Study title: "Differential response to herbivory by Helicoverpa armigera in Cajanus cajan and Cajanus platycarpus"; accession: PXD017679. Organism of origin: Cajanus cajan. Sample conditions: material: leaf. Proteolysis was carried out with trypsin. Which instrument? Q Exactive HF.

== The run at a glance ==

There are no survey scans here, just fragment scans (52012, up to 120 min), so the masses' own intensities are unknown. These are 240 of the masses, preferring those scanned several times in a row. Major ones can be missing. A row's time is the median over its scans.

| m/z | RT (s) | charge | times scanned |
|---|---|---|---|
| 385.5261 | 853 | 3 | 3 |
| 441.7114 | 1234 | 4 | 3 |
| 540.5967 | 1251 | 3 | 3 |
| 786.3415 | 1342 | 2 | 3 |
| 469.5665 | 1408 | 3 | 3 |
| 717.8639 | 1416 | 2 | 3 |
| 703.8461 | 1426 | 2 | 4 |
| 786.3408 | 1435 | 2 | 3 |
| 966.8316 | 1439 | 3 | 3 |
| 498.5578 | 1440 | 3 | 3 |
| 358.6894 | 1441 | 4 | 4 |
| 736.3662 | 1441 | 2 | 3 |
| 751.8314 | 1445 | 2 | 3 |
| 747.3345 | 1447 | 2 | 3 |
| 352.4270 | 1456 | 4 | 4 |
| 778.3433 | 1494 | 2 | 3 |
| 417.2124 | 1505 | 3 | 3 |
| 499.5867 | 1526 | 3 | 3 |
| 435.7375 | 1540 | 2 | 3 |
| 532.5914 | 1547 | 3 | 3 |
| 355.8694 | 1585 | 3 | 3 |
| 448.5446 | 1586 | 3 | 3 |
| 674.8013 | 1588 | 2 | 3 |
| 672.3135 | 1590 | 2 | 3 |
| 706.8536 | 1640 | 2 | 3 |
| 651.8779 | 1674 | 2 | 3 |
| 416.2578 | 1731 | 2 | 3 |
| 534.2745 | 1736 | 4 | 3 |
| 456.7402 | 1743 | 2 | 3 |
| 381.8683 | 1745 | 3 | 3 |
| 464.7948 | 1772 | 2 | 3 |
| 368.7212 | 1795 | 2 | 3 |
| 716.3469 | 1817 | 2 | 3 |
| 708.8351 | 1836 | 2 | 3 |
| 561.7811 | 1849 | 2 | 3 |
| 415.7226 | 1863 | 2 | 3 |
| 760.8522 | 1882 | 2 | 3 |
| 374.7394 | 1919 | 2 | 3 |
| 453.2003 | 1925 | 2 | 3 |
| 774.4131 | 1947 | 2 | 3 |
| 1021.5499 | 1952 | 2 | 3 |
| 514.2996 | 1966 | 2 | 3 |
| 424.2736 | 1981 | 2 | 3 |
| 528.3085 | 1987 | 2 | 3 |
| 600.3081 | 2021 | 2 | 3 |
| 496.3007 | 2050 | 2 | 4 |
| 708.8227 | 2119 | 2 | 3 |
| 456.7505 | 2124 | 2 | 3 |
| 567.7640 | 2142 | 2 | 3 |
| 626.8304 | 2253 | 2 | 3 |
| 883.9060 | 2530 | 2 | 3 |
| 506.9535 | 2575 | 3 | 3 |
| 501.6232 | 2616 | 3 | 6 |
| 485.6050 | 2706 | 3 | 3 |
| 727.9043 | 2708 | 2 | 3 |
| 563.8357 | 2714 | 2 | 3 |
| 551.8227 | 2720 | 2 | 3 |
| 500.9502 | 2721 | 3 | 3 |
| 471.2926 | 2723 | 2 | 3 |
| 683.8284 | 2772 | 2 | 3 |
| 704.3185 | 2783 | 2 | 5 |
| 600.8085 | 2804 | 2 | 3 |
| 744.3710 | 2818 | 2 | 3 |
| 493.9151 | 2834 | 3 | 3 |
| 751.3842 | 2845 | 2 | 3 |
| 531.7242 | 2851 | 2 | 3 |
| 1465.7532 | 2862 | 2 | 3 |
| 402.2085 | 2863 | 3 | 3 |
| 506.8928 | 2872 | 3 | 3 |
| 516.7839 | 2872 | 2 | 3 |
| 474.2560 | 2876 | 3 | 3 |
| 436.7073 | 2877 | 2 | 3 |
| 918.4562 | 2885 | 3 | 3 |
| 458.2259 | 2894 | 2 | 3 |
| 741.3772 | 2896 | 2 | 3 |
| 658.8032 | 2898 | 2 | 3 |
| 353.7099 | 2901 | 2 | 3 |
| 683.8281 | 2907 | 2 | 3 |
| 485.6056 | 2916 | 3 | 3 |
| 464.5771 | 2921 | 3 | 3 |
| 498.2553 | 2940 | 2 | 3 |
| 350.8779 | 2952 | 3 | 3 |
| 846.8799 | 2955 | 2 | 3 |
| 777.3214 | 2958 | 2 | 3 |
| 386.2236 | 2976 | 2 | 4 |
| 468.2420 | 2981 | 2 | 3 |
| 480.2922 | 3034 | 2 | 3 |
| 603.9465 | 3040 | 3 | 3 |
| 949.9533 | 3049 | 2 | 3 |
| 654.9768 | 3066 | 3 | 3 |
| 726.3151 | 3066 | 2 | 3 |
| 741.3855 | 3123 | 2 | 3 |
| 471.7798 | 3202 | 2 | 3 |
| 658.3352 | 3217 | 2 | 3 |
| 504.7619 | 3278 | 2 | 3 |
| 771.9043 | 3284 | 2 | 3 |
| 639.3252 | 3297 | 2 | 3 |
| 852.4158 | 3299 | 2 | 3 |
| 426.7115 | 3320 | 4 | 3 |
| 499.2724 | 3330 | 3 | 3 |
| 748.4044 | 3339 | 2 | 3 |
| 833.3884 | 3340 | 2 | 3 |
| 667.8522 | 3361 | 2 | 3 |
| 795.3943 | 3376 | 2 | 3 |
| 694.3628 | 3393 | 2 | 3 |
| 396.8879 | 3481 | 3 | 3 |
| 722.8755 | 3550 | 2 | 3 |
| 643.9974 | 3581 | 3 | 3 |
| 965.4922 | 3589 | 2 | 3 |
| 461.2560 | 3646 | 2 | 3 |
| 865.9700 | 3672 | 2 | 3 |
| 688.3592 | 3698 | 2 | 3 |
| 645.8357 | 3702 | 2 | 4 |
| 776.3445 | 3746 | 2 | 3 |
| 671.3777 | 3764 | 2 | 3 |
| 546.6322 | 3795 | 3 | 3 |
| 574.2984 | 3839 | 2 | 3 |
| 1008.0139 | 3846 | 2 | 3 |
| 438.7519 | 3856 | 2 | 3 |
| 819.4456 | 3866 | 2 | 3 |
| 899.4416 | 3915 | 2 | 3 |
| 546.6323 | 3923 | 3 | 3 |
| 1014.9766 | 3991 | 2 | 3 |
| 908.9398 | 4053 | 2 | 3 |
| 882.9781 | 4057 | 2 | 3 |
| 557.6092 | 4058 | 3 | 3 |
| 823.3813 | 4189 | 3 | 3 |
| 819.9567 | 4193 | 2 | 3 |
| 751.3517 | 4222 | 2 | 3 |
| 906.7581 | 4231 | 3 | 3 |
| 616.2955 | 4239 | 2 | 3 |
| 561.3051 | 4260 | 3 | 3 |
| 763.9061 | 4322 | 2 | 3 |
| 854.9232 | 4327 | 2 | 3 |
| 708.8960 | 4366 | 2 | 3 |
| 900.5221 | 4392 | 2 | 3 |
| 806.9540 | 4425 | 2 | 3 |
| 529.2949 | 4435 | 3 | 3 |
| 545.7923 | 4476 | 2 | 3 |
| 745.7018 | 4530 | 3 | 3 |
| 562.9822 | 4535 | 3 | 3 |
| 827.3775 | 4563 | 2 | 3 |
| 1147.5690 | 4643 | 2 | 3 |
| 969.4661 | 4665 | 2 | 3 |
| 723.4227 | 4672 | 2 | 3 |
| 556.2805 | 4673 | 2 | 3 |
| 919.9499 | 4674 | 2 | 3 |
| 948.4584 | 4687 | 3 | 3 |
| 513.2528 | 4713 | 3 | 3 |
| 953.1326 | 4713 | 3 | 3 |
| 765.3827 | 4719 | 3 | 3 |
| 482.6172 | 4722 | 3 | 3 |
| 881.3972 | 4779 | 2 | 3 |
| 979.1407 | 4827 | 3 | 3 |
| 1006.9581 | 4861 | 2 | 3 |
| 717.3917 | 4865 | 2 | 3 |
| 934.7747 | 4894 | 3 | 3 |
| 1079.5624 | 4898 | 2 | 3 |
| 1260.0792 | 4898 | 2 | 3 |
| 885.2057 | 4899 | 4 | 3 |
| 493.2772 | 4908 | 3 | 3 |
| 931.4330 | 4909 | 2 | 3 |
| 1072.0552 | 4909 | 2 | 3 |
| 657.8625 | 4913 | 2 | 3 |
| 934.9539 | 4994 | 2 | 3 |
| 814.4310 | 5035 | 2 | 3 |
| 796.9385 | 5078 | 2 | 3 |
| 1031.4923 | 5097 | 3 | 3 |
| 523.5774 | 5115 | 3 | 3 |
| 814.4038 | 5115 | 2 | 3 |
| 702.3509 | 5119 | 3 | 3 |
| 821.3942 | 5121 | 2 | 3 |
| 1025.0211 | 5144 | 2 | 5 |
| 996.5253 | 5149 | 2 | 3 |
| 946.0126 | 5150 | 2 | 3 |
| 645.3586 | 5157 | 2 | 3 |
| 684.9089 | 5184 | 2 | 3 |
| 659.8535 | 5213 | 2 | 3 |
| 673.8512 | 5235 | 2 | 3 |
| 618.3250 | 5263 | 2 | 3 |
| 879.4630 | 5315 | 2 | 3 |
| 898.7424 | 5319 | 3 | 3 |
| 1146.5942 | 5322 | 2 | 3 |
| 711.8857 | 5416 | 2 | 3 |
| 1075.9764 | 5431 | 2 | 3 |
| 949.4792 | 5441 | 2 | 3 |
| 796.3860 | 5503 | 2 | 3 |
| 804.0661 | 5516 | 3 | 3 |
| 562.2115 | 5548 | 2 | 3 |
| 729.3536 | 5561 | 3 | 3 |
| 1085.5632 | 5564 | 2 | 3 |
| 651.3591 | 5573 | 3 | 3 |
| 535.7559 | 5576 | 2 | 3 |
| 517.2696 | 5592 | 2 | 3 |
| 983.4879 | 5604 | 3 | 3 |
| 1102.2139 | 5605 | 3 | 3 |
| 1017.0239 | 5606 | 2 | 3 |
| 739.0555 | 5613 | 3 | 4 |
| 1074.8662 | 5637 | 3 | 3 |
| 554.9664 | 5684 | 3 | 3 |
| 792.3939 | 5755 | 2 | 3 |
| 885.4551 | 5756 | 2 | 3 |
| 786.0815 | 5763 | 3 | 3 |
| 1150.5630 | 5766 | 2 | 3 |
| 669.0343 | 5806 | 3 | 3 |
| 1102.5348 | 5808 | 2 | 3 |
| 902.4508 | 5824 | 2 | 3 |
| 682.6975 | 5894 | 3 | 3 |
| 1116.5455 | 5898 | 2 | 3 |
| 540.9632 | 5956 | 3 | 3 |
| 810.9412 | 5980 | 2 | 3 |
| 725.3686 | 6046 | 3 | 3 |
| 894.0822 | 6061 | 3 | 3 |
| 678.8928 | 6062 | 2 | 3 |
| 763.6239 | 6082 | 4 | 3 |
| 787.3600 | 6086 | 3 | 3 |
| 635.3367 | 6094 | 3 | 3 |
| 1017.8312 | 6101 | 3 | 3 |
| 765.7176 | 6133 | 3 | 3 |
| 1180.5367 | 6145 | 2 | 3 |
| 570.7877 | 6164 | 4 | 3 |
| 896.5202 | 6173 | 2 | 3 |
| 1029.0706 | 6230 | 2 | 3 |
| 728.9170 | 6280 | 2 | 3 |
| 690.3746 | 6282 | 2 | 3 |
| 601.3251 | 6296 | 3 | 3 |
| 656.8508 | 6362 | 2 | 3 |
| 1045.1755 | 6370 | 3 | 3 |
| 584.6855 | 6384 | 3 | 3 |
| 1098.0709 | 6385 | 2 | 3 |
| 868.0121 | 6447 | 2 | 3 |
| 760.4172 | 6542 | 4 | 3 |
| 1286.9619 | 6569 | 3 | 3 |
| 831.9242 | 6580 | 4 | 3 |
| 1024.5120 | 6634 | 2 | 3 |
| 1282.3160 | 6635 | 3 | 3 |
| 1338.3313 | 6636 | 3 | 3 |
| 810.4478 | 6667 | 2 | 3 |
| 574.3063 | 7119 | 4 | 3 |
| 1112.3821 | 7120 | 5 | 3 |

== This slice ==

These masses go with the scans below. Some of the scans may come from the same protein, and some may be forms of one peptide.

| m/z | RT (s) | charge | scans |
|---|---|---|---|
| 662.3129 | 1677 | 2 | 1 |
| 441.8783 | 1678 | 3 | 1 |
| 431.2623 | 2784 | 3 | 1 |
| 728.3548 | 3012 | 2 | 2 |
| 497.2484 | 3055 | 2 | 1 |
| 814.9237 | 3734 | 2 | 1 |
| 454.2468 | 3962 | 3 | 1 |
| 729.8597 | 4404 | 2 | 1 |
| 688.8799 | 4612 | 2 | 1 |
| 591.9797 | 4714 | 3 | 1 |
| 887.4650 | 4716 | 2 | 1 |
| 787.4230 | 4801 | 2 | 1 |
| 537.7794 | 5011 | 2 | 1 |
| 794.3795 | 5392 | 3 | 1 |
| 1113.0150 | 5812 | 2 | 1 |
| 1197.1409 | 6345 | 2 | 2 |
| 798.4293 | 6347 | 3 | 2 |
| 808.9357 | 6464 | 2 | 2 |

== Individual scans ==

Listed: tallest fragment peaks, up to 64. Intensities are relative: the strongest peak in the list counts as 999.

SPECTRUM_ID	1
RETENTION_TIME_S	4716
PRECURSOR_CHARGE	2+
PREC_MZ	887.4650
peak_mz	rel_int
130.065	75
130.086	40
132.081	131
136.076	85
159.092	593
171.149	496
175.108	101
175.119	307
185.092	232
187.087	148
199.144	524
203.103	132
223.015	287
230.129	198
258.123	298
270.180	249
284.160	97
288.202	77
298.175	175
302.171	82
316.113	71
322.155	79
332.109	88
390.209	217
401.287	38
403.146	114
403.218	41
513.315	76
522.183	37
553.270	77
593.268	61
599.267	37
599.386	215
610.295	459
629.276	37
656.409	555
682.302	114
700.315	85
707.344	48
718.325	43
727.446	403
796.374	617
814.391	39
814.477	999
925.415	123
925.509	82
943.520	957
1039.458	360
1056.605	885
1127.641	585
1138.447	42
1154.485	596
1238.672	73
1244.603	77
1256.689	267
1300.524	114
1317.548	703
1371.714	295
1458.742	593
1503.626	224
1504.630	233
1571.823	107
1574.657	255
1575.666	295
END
Sequence: TTLSDEALESAGPTLIR - secure, 99%
Source protein: NHL repeat-containing protein 2 (KK1_010556, A0A151TWA2)
Assignments:
- a2+, 175.108
- y1+, 175.119
- b2-H2O+, 185.092
- b2+, 203.103
- internal-TLS-H2O, 284.160
- y2+, 288.202
- b3-H2O+, 298.175
- internal-TLS, 302.171
- internal-DEA, 316.113
- internal-SDE, 332.109
- y3+, 401.287
- internal-SDEA, 403.146
- b4+, 403.218
- y5+, 599.386
- b6-H2O+, 629.276
- y6+, 656.409
- b7-H2O+, 700.315
- b7+, 718.325
- y7+, 727.446
- y8+, 814.477
- y9-H2O+, 925.509
- y9+, 943.520
- y10+, 1056.605
- y11+, 1127.641
- y12-H2O+, 1238.672
- y12+, 1256.689
- y13+, 1371.714
- y14+, 1458.742
- y15+, 1571.823
Probable co-eluting peptide: VVAWYDNEWGYSQR (2+), giving b2+ 199.144, b3+ 270.180, y3+ 390.209, y4+ 553.270, y5+ 610.295, y6+ 796.374, y7+ 925.415, y8+ 1039.458, y9+ 1154.485, y10+ 1317.548, y11+ 1503.626, y12+ 1574.657

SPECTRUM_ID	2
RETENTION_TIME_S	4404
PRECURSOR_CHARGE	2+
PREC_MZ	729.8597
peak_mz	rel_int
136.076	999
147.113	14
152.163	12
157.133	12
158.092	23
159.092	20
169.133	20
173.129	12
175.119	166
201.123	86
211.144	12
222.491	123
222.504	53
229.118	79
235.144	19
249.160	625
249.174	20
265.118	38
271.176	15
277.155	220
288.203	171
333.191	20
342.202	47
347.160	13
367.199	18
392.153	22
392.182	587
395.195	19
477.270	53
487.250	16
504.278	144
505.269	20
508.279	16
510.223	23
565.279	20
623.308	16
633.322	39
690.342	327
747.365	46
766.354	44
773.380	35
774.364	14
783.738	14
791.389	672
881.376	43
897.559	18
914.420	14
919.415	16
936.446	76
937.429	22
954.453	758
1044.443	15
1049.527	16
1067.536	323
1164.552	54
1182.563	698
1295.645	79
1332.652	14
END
Sequence: YLDLYTGESELR - secure, 99%
Source protein: NHL repeat-containing protein 2 (KK1_010556, A0A151TWA2)
Assignments:
- Y immonium, 136.076
- y1-NH3+, 158.092
- y1+, 175.119
- internal-LD-CO, 201.123
- internal-LD, 229.118
- a2+, 249.160
- internal-YT, 265.118
- y2-NH3+, 271.176
- b2+, 277.155
- y2+, 288.203
- internal-LDL, 342.202
- b3+, 392.182
- a4+, 477.270
- b4-H2O+, 487.250
- y4+, 504.278
- b4+, 505.269
- y5+, 633.322
- y6+, 690.342
- y7-H2O+, 773.380
- y7-NH3+, 774.364
- y7+, 791.389
- y8-H2O+, 936.446
- b8-H2O+, 937.429
- y8+, 954.453
- y9-H2O+, 1049.527
- y9+, 1067.536
- y10-H2O+, 1164.552
- y10+, 1182.563
- y11+, 1295.645

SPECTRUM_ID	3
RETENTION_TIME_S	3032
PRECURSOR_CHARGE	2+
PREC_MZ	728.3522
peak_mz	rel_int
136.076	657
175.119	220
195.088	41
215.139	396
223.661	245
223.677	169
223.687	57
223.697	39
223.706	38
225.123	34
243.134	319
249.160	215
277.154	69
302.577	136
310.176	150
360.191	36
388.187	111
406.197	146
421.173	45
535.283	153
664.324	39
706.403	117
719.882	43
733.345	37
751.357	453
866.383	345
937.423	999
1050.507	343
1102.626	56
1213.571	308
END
Sequence: EIYIADSESSSVR - secure, 99%
Source protein: NHL repeat-containing protein 2 (KK1_010556, A0A151TWA2)
Assignments:
- Y immonium, 136.076
- y1+, 175.119
- a2+, 215.139
- b2-H2O+, 225.123
- b2+, 243.134
- internal-IY-CO, 249.160
- internal-IY, 277.154
- b3-H2O+, 388.187
- b3+, 406.197
- y5+, 535.283
- y6+, 664.324
- y7-H2O+, 733.345
- y7+, 751.357
- y8+, 866.383
- y9+, 937.423
- y10+, 1050.507
- y11+, 1213.571

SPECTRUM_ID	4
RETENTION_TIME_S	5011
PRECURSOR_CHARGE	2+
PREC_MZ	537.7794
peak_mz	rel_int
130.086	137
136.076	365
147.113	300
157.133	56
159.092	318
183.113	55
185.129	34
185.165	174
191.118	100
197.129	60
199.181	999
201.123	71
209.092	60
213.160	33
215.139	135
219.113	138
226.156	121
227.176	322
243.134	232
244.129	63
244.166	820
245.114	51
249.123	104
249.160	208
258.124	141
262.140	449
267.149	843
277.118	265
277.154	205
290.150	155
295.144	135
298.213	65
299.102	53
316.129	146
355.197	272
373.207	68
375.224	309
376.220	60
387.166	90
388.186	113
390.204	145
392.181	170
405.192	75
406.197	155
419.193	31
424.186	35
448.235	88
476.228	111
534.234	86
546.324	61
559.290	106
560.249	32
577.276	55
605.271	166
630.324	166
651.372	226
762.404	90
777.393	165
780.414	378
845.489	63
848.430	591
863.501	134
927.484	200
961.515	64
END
Sequence: FFEIYLDK - secure, 99%
Source protein: NHL repeat-containing protein 2 (KK1_010556, A0A151TWA2)
Assignments:
- y1-NH3+, 130.086
- Y immonium, 136.076
- y1+, 147.113
- y2-H2O+, 244.129
- y2-NH3+, 245.114
- y2+, 262.140
- a2+, 267.149
- b2+, 295.144
- y3+, 375.224
- internal-EIY-H2O, 388.186
- internal-FEI, 390.204
- internal-YLD, 392.181
- internal-EIY, 406.197
- b3+, 424.186
- y5+, 651.372
- y6-H2O+, 762.404
- y6+, 780.414
- y7+, 927.484

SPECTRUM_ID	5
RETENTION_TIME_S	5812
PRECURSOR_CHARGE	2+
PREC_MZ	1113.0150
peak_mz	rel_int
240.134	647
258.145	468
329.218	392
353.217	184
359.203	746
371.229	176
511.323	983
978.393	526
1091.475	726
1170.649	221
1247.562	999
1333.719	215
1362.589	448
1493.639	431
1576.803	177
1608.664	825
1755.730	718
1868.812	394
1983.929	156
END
Sequence: VSAVLFDMDGVLC(cam)NSEEPSR - secure, 99%
Source protein: NHL repeat-containing protein 2 (KK1_010556, A0A151TWA2)
Assignments:
- b3-H2O+, 240.134
- b3+, 258.145
- y3+, 359.203
- internal-SAVL, 371.229
- y8+, 978.393
- y9+, 1091.475
- y11+, 1247.562
- y12+, 1362.589
- y13+, 1493.639
- y14+, 1608.664
- y15+, 1755.730
- y16+, 1868.812

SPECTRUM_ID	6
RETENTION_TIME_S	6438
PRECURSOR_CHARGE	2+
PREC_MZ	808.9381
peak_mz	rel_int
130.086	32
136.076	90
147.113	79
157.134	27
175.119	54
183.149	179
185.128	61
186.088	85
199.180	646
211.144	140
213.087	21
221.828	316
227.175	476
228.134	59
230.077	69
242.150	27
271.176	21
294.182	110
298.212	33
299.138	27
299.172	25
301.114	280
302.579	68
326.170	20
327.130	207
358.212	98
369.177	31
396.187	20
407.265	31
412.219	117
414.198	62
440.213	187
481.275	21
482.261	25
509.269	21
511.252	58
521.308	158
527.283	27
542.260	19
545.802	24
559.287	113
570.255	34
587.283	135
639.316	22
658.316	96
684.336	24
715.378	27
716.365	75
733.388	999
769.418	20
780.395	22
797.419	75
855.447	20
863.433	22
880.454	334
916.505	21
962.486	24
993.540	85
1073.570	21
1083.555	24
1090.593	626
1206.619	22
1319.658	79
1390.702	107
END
Sequence: LLAGGDPLFPDNLFK - secure, 99%
Source protein: NHL repeat-containing protein 2 (KK1_010556, A0A151TWA2)
Assignments:
- y1-NH3+, 130.086
- y1+, 147.113
- internal-LA-CO, 157.134
- internal-PL-CO, 183.149
- internal-LA, 185.128
- internal-AGG, 186.088
- a2+, 199.180
- internal-PL, 211.144
- internal-DP, 213.087
- b2+, 227.175
- internal-NL, 228.134
- internal-DN, 230.077
- internal-LAG, 242.150
- y2+, 294.182
- b3+, 298.212
- internal-LAGG, 299.172
- internal-AGGD, 301.114
- internal-DPL, 326.170
- internal-PDN, 327.130
- internal-PLF, 358.212
- y3+, 407.265
- internal-PDNL, 440.213
- b6-H2O+, 509.269
- y4+, 521.308
- b6+, 527.283
- y9++, 545.802
- internal-PDNLF, 587.283
- internal-PLFPDN, 684.336
- y6-H2O+, 715.378
- y6-NH3+, 716.365
- y6+, 733.388
- y7-NH3+, 863.433
- y7+, 880.454
- y8+, 993.540
- y9-NH3+, 1073.570
- y9+, 1090.593
- y12+, 1319.658
- y13+, 1390.702

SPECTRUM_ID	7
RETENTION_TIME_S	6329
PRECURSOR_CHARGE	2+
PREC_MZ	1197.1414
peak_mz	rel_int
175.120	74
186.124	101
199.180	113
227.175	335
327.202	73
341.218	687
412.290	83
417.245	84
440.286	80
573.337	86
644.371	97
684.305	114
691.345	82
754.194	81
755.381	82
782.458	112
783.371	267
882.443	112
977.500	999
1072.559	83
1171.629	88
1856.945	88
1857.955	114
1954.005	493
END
Sequence: ILNVPPSEC(cam)IVVEDALAGVQAAK - probable, 90%
Source protein: NHL repeat-containing protein 2 (KK1_010556, A0A151TWA2)
Assignments:
- a2+, 199.180
- b2+, 227.175
- internal-LNV, 327.202
- b3+, 341.218
- a4+, 412.290
- y4+, 417.245
- b4+, 440.286
- y6+, 573.337
- y7+, 644.371
- internal-PPSEC(cam)I, 684.305
- y19++, 977.500
- y11+, 1072.559
- y12+, 1171.629
- y18+, 1856.945
- y18+ isotope, 1857.955
- y19+, 1954.005

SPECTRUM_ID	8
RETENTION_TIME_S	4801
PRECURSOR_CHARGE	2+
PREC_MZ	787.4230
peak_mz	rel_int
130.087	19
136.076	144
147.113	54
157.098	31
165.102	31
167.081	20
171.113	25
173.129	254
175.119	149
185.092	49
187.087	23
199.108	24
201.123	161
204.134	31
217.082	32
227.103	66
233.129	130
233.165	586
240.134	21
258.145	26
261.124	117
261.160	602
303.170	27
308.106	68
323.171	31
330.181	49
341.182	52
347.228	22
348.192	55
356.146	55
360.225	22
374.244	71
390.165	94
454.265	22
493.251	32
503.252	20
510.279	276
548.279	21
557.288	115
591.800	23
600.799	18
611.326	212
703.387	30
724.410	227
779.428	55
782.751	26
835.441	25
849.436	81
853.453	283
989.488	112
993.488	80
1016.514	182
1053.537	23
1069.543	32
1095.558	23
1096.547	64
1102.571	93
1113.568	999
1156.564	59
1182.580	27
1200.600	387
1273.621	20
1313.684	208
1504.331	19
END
Sequence: FLLVDHHWHKNK - outside chance, 35%; alternatively another sequence or form - favoured, 65%
Source protein: DUF4218 domain-containing protein (KK1_048292, A0A151QMC4), if the peptide is right
Assignments:
- y1-NH3+, 130.087
- y1+, 147.113
- a2+, 233.165
- b2+, 261.160
- b3+, 374.244
- y9-H2O++, 591.800
- y9++, 600.799
- y6+, 849.436
- y9-H2O+, 1182.580
- y9+, 1200.600
- b10+, 1313.684

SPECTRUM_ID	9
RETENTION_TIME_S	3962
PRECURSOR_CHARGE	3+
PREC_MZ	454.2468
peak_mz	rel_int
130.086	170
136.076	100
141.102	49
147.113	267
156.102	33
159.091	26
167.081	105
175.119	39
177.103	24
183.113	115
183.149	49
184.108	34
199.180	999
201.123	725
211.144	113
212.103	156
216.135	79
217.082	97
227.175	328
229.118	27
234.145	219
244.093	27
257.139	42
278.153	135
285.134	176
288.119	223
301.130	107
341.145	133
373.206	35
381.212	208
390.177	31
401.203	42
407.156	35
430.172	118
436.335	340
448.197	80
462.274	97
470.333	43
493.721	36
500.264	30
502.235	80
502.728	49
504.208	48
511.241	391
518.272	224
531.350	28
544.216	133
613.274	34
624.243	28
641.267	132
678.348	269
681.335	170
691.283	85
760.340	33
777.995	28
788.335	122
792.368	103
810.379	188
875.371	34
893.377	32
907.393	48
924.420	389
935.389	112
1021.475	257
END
Sequence: ILLPNEYHFSK - secure, 99%
Source protein: NHL repeat-containing protein 2 (KK1_010556, A0A151TWA2)
Assignments:
- y1-NH3+, 130.086
- Y immonium, 136.076
- y1+, 147.113
- internal-LP-CO, 183.149
- internal-PN-CO, 184.108
- a2+, 199.180
- internal-LP, 211.144
- internal-PN, 212.103
- y2-H2O+, 216.135
- b2+, 227.175
- y2+, 234.145
- internal-NE, 244.093
- internal-HF-CO, 257.139
- internal-HF, 285.134
- internal-YH, 301.130
- internal-PNE, 341.145
- y3+, 381.212
- internal-NEY, 407.156
- internal-EYH, 430.172
- internal-YHF, 448.197
- y4-H2O+, 500.264
- y8-H2O++, 502.235
- y8-NH3++, 502.728
- internal-PNEY, 504.208
- y8++, 511.241
- y4+, 518.272
- internal-NEYH, 544.216
- internal-PNEYH, 641.267
- y5+, 681.335
- internal-PNEYHF, 788.335
- y6-H2O+, 792.368
- y6+, 810.379
- y7-NH3+, 907.393
- y7+, 924.420
- y8+, 1021.475

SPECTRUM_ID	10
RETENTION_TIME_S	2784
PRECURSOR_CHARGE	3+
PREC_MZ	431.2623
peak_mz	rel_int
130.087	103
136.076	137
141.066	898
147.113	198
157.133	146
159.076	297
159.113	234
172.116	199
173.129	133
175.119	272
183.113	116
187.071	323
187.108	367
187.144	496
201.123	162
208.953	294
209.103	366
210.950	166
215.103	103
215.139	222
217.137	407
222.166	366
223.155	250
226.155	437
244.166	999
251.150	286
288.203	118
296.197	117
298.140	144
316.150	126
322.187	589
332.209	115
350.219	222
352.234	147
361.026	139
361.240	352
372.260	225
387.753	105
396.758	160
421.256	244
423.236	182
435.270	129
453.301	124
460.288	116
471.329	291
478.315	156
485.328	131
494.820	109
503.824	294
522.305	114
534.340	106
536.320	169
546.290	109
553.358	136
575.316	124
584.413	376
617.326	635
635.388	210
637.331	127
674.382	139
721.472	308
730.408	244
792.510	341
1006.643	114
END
Sequence: ADVTLAHIVKPK - secure, 99%
Source protein: NHL repeat-containing protein 2 (KK1_010556, A0A151TWA2)
Assignments:
- y1-NH3+, 130.087
- y1+, 147.113
- a2+, 159.076
- b2+, 187.071
- y2-H2O+, 226.155
- y2+, 244.166
- internal-DVT-H2O, 298.140
- internal-DVT, 316.150
- internal-LAH, 322.187
- internal-HIV, 350.219
- y6++, 361.240
- y3+, 372.260
- y7++, 396.758
- internal-AHIV, 421.256
- internal-TLAH, 423.236
- internal-LAHI, 435.270
- y8++, 453.301
- y4+, 471.329
- internal-HIVK, 478.315
- y9-H2O++, 494.820
- y9++, 503.824
- y10++, 553.358
- y5+, 584.413
- y6+, 721.472
- y7+, 792.510
- y9+, 1006.643

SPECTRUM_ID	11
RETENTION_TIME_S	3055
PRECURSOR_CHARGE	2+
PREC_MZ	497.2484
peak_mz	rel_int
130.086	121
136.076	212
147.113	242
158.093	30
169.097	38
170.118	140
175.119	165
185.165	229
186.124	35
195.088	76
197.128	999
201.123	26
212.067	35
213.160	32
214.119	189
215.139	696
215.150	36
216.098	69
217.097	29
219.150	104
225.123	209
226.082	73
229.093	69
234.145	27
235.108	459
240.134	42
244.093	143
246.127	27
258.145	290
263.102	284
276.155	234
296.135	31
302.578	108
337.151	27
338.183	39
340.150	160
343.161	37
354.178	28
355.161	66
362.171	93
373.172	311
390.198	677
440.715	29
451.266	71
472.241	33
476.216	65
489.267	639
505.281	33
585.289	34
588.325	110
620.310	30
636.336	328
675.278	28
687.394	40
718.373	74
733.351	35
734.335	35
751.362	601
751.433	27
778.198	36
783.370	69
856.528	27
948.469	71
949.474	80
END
Sequence: EIDFVNEK - secure, 99%
Source protein: NHL repeat-containing protein 2 (KK1_010556, A0A151TWA2)
Assignments:
- y1-NH3+, 130.086
- y1+, 147.113
- internal-VN-CO, 186.124
- internal-VN, 214.119
- a2+, 215.139
- internal-NE-CO, 216.098
- b2-H2O+, 225.123
- internal-NE-H2O, 226.082
- internal-DF-CO, 235.108
- internal-NE, 244.093
- y2-H2O+, 258.145
- internal-DF, 263.102
- y2+, 276.155
- b3-H2O+, 340.150
- internal-VNE, 343.161
- internal-DFV, 362.171
- y3-NH3+, 373.172
- y3+, 390.198
- y4-NH3+, 472.241
- internal-DFVN, 476.216
- y4+, 489.267
- y5+, 636.336
- y6-H2O+, 733.351
- y6-NH3+, 734.335
- y6+, 751.362

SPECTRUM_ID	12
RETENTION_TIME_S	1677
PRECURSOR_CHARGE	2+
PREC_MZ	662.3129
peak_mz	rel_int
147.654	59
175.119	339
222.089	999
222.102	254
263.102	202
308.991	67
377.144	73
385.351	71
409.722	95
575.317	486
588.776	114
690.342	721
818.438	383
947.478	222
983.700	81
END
Sequence: FDNEKDSEAIR - secure, 99%
Source protein: NHL repeat-containing protein 2 (KK1_010556, A0A151TWA2)
Assignments:
- y1+, 175.119
- b2+, 263.102
- b3+, 377.144
- y7++, 409.722
- y5+, 575.317
- y10++, 588.776
- y6+, 690.342
- y7+, 818.438
- y8+, 947.478

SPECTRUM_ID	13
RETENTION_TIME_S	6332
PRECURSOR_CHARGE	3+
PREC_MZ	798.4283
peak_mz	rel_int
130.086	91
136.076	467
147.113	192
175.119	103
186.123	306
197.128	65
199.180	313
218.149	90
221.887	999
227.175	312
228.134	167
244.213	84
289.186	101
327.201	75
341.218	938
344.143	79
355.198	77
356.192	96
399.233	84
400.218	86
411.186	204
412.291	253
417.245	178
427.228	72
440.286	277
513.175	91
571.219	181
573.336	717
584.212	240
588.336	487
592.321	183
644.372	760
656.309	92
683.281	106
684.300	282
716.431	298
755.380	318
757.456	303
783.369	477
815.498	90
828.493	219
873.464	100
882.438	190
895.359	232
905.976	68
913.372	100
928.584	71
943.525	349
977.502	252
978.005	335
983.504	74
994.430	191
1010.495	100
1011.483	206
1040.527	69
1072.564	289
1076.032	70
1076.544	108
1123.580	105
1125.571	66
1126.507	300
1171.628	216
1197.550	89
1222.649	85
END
The same neutral mass as scan 7, at another charge and at about the same time. Recurring here: scan 7's b3+, b4+, y4+, y6+, y7+, y11+, y12+ and y19++.
Sequence: ILNVPPSEC(cam)IVVEDALAGVQAAK - secure, 99%
Source protein: NHL repeat-containing protein 2 (KK1_010556, A0A151TWA2)
Assignments:
- y1-NH3+, 130.086
- y1+, 147.113
- internal-VP, 197.128
- a2+, 199.180
- y2+, 218.149
- b2+, 227.175
- internal-LN, 228.134
- y3+, 289.186
- internal-LNV, 327.201
- b3+, 341.218
- internal-VED, 344.143
- internal-AGVQ, 356.192
- y4-H2O+, 399.233
- y4-NH3+, 400.218
- internal-PPSE, 411.186
- a4+, 412.291
- y4+, 417.245
- b4+, 440.286
- internal-PPSEC(cam), 571.219
- y6+, 573.336
- y7+, 644.372
- internal-PPSEC(cam)I, 684.300
- y8+, 757.456
- y9+, 828.493
- y10+, 943.525
- y19++, 977.502
- y19++ isotope, 978.005
- b9+, 1010.495
- y11+, 1072.564
- b10+, 1123.580
- y12+, 1171.628
- b11+, 1222.649

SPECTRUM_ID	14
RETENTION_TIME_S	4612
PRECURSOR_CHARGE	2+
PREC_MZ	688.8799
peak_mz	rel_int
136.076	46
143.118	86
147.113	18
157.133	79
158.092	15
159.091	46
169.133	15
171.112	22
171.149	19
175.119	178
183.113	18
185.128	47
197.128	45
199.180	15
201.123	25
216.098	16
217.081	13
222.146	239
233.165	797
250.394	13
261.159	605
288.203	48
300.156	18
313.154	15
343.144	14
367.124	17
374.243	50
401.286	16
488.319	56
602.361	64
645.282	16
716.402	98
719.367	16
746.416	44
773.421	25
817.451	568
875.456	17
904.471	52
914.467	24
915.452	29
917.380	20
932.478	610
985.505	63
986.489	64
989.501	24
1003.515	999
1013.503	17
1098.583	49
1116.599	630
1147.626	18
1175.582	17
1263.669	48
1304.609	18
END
Sequence: LFIADTNNSLIR - secure, 99%
Source protein: NHL repeat-containing protein 2 (KK1_010556, A0A151TWA2)
Assignments:
- internal-IA-CO, 157.133
- y1-NH3+, 158.092
- y1+, 175.119
- internal-SL-H2O, 183.113
- internal-IA, 185.128
- internal-SL, 201.123
- internal-TN, 216.098
- internal-DT, 217.081
- a2+, 233.165
- b2+, 261.159
- y2+, 288.203
- internal-IAD, 300.156
- b3+, 374.243
- y3+, 401.286
- y4+, 488.319
- y5+, 602.361
- y6+, 716.402
- y7+, 817.451
- y8-H2O+, 914.467
- y8-NH3+, 915.452
- y8+, 932.478
- y9-H2O+, 985.505
- y9-NH3+, 986.489
- y9+, 1003.515
- y10-H2O+, 1098.583
- y10+, 1116.599
- y11+, 1263.669

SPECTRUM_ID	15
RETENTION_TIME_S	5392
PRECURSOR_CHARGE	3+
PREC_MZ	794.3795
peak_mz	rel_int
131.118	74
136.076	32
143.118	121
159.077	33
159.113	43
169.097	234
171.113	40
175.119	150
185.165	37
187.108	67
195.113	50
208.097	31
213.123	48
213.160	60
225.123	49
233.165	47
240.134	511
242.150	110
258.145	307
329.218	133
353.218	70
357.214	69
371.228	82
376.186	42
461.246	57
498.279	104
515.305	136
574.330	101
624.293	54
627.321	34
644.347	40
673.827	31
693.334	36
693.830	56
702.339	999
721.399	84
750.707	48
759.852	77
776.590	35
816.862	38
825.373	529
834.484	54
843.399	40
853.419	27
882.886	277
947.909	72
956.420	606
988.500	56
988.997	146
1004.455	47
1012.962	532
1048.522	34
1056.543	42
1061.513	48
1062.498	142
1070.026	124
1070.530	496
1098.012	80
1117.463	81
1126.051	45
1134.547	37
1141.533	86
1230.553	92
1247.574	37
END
Compared with scan 5, the neutral mass is about 156.10 Da heavier. Recurring here: scan 5's b3+. Moved by the same mass: that scan's y3+ to 515.305 (y4+ here), y9+ to 1247.574 (y10+ here).
Sequence: VSAVLFDMDGVLC(cam)NSEEPSRR - secure, 99%
Source protein: NHL repeat-containing protein 2 (KK1_010556, A0A151TWA2)
Assignments:
- internal-AV-CO, 143.118
- internal-SA, 159.077
- a2+, 159.113
- b2-H2O+, 169.097
- internal-AV, 171.113
- y1+, 175.119
- internal-VL-CO, 185.165
- b2+, 187.108
- internal-VL, 213.160
- b3-H2O+, 240.134
- b3+, 258.145
- a4+, 329.218
- b4+, 357.214
- internal-SAVL, 371.228
- internal-LFD, 376.186
- y4-NH3+, 498.279
- y4+, 515.305
- y10++, 624.293
- y5-NH3+, 627.321
- y5+, 644.347
- y11++, 673.827
- y12-H2O++, 693.334
- y12-NH3++, 693.830
- y12++, 702.339
- y13++, 759.852
- y14-NH3++, 816.862
- y14++, 825.373
- y7-NH3+, 843.399
- y15++, 882.886
- y16-NH3++, 947.909
- y16++, 956.420
- y17-NH3++, 1004.455
- y17++, 1012.962
- y18++, 1062.498
- y19++, 1098.012
- y9-NH3+, 1117.463
- b11+, 1134.547
- y20++, 1141.533
- y10-NH3+, 1230.553
- y10+, 1247.574

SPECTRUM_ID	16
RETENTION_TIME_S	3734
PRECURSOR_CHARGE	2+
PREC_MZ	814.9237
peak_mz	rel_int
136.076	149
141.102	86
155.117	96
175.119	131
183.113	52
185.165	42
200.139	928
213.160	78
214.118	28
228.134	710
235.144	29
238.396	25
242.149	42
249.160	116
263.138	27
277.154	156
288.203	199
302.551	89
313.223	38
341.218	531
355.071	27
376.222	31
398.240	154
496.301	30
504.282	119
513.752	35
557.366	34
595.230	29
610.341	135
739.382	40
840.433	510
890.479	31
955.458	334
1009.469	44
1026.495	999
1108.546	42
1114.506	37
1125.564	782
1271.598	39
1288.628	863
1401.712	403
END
Sequence: NILYVADTENHALR - secure, 99%
Source protein: NHL repeat-containing protein 2 (KK1_010556, A0A151TWA2)
Assignments:
- Y immonium, 136.076
- y1+, 175.119
- a2+, 200.139
- b2+, 228.134
- internal-YV-CO, 235.144
- internal-LY-CO, 249.160
- internal-YV, 263.138
- internal-LY, 277.154
- y2+, 288.203
- a3+, 313.223
- b3+, 341.218
- internal-LYV, 376.222
- y4+, 496.301
- b4+, 504.282
- y9++, 513.752
- y5+, 610.341
- y6+, 739.382
- y7+, 840.433
- y8+, 955.458
- y9-NH3+, 1009.469
- y9+, 1026.495
- y10-NH3+, 1108.546
- y10+, 1125.564
- y11-NH3+, 1271.598
- y11+, 1288.628
- y12+, 1401.712

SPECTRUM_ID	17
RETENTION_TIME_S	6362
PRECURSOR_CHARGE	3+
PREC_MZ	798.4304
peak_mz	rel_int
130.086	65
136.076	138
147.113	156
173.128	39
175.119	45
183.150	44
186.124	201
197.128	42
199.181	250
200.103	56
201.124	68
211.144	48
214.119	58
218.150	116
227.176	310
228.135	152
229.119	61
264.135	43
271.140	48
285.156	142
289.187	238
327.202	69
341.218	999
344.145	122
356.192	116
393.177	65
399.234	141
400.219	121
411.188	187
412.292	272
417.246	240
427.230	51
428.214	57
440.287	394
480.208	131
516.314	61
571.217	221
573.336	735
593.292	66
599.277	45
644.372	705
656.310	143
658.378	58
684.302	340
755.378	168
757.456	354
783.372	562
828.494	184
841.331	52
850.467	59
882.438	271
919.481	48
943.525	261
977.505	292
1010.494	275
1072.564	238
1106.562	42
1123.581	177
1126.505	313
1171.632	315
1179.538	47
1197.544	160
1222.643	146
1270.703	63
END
Same neutral mass as scan 7, in a different charge state. Shared peaks include that scan's b3+, b4+, y4+, y6+, y7+, y11+, y12+ and y19++.
Sequence: ILNVPPSEC(cam)IVVEDALAGVQAAK - secure, 99%
Source protein: NHL repeat-containing protein 2 (KK1_010556, A0A151TWA2)
Assignments:
- y1-NH3+, 130.086
- y1+, 147.113
- internal-NV-CO, 186.124
- internal-VP, 197.128
- a2+, 199.181
- internal-QA, 200.103
- y2-NH3+, 201.124
- internal-NV, 214.119
- y2+, 218.150
- b2+, 227.176
- internal-LN, 228.135
- internal-VE, 229.119
- internal-QAA, 271.140
- internal-GVQ, 285.156
- y3+, 289.187
- internal-LNV, 327.202
- b3+, 341.218
- internal-VED, 344.145
- internal-AGVQ, 356.192
- y4-H2O+, 399.234
- y4-NH3+, 400.219
- internal-PPSE, 411.188
- a4+, 412.292
- y4+, 417.246
- b4+, 440.287
- y5+, 516.314
- internal-PPSEC(cam), 571.217
- y6+, 573.336
- y7+, 644.372
- internal-PPSEC(cam)I, 684.302
- y8+, 757.456
- y9+, 828.494
- b8+, 850.467
- y10+, 943.525
- y19++, 977.505
- b9+, 1010.494
- y11+, 1072.564
- b10-NH3+, 1106.562
- b10+, 1123.581
- y12+, 1171.632
- b11+, 1222.643
- y13+, 1270.703

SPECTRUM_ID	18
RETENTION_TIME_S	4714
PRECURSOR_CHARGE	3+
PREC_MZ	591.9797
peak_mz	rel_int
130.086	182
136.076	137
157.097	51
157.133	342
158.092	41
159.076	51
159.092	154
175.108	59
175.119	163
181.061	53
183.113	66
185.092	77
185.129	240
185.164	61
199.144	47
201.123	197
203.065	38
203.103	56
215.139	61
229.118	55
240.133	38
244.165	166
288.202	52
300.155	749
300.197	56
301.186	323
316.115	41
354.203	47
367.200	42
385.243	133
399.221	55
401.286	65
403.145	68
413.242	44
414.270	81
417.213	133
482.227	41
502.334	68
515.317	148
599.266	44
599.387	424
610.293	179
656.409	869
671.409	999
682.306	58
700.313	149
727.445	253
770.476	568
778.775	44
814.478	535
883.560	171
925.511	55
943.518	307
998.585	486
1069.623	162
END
The same neutral mass as scan 1, at another charge and at about the same time. Shared peaks include that scan's y1+, y2+, y3+, y5+, y6+, y7+, y8+ and y9+.
Sequence: TTLSDEALESAGPTLIR - secure, 99%
Source protein: NHL repeat-containing protein 2 (KK1_010556, A0A151TWA2)
Assignments:
- y1-NH3+, 158.092
- a2+, 175.108
- y1+, 175.119
- b2-H2O+, 185.092
- b2+, 203.103
- y2+, 288.202
- y5++, 300.197
- internal-DEA, 316.115
- y3+, 401.286
- internal-SDEA, 403.145
- y4+, 502.334
- y5+, 599.387
- y6+, 656.409
- b7-H2O+, 700.313
- y7+, 727.445
- y8+, 814.478
- y9-H2O+, 925.511
- y9+, 943.518
Probable co-eluting peptide: LADLVGVTLGPK (2+), giving b2+ 185.129, y2+ 244.165, b3+ 300.155, y3+ 301.186, b4+ 413.242, y4+ 414.270, y5+ 515.317, y7+ 671.409, y8+ 770.476, y9+ 883.560, y10+ 998.585, y11+ 1069.623

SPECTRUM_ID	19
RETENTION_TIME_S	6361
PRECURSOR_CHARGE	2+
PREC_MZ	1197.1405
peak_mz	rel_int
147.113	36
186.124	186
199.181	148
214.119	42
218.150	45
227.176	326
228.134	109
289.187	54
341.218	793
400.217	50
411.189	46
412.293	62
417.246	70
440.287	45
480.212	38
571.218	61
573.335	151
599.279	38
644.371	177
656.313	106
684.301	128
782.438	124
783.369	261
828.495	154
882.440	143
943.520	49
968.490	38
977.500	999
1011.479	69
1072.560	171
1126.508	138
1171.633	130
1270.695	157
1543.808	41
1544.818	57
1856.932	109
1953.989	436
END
The same precursor as scan 7. Recurring here: scan 7's y4+, y6+, y7+, y11+, y12+, y18+, y19+ and y19++.
Sequence: ILNVPPSEC(cam)IVVEDALAGVQAAK - secure, 99%
Source protein: NHL repeat-containing protein 2 (KK1_010556, A0A151TWA2)
Assignments:
- y1+, 147.113
- internal-NV-CO, 186.124
- a2+, 199.181
- internal-NV, 214.119
- y2+, 218.150
- b2+, 227.176
- internal-LN, 228.134
- y3+, 289.187
- b3+, 341.218
- y4-NH3+, 400.217
- internal-PPSE, 411.189
- a4+, 412.293
- y4+, 417.246
- b4+, 440.287
- internal-PPSEC(cam), 571.218
- y6+, 573.335
- y7+, 644.371
- internal-PPSEC(cam)I, 684.301
- y9+, 828.495
- y10+, 943.520
- y19-H2O++, 968.490
- y19++, 977.500
- y11+, 1072.560
- y12+, 1171.633
- y13+, 1270.695
- y15+, 1543.808
- y15+ isotope, 1544.818
- y18+, 1856.932
- y19+, 1953.989

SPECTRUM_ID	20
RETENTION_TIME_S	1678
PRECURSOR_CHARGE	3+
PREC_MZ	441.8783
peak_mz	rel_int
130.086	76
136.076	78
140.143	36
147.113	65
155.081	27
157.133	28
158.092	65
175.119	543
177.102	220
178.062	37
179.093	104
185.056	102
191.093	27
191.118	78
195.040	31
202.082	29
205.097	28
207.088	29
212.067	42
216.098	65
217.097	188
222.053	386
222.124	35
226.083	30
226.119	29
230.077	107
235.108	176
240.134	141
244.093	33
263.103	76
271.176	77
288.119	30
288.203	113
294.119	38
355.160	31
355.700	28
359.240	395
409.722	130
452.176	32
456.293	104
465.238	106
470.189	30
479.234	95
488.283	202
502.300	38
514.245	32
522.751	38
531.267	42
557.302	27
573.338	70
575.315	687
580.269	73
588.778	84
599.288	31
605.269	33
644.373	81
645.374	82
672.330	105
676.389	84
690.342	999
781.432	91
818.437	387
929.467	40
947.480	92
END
Same neutral mass as scan 12, at another charge and at about the same time. Recurring here: that scan's b2+, y1+, y5+, y6+, y7+, y7++, y8+ and y10++.
Sequence: FDNEKDSEAIR - secure, 99%
Source protein: NHL repeat-containing protein 2 (KK1_010556, A0A151TWA2)
Assignments:
- y1-NH3+, 158.092
- y1+, 175.119
- internal-DN-CO, 202.082
- internal-NE-CO, 216.098
- internal-NE-H2O, 226.083
- internal-DN, 230.077
- a2+, 235.108
- internal-NE, 244.093
- b2+, 263.103
- y2-NH3+, 271.176
- internal-SEA, 288.119
- y2+, 288.203
- y3+, 359.240
- y7++, 409.722
- y8-H2O++, 465.238
- y4+, 488.283
- y9-NH3++, 522.751
- y9++, 531.267
- y5-H2O+, 557.302
- y5+, 575.315
- y10-NH3++, 580.269
- y10++, 588.778
- y6-H2O+, 672.330
- y6+, 690.342
- y7+, 818.437
- y8-H2O+, 929.467
- y8+, 947.480

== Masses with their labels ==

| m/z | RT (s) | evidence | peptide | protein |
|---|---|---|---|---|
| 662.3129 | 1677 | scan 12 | FDNEKDSEAIR | NHL repeat-containing protein 2 (A0A151TWA2) |
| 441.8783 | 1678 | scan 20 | FDNEKDSEAIR | NHL repeat-containing protein 2 (A0A151TWA2) |
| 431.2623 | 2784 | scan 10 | ADVTLAHIVKPK | NHL repeat-containing protein 2 (A0A151TWA2) |
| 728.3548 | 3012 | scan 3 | EIYIADSESSSVR | NHL repeat-containing protein 2 (A0A151TWA2) |
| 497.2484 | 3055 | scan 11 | EIDFVNEK | NHL repeat-containing protein 2 (A0A151TWA2) |
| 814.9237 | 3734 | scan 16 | NILYVADTENHALR | NHL repeat-containing protein 2 (A0A151TWA2) |
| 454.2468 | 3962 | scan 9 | ILLPNEYHFSK | NHL repeat-containing protein 2 (A0A151TWA2) |
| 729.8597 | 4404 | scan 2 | YLDLYTGESELR | NHL repeat-containing protein 2 (A0A151TWA2) |
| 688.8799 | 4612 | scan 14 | LFIADTNNSLIR | NHL repeat-containing protein 2 (A0A151TWA2) |
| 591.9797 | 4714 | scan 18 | TTLSDEALESAGPTLIR | NHL repeat-containing protein 2 (A0A151TWA2) |
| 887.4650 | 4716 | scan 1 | TTLSDEALESAGPTLIR | NHL repeat-containing protein 2 (A0A151TWA2) |
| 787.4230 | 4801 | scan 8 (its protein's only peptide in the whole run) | FLLVDHHWHKNK (only a guess) | DUF4218 domain-containing protein (A0A151QMC4), if the peptide is right (rests on one peptide) |
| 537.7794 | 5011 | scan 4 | FFEIYLDK | NHL repeat-containing protein 2 (A0A151TWA2) |
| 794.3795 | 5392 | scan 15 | VSAVLFDMDGVLC(cam)NSEEPSRR | NHL repeat-containing protein 2 (A0A151TWA2) |
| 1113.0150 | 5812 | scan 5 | VSAVLFDMDGVLC(cam)NSEEPSR | NHL repeat-containing protein 2 (A0A151TWA2) |
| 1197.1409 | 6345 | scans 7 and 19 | ILNVPPSEC(cam)IVVEDALAGVQAAK | NHL repeat-containing protein 2 (A0A151TWA2) |
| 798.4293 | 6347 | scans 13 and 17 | ILNVPPSEC(cam)IVVEDALAGVQAAK | NHL repeat-containing protein 2 (A0A151TWA2) |
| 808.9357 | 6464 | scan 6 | LLAGGDPLFPDNLFK | NHL repeat-containing protein 2 (A0A151TWA2) |

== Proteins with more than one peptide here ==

- Scans 1, 2, 3, 4, 5, 6, 7, 9, 10, 11, 12, 13, 14, 15, 16, 17, 18, 19 and 20: 14 peptides of NHL repeat-containing protein 2 (KK1_010556, A0A151TWA2). These scans cover residues 77-97, 148-155, 232-254, 265-281, 473-483, 645-666, 762-774, 785-799, 881-904, 951-961 and 1042-1053 of its 1065 residues.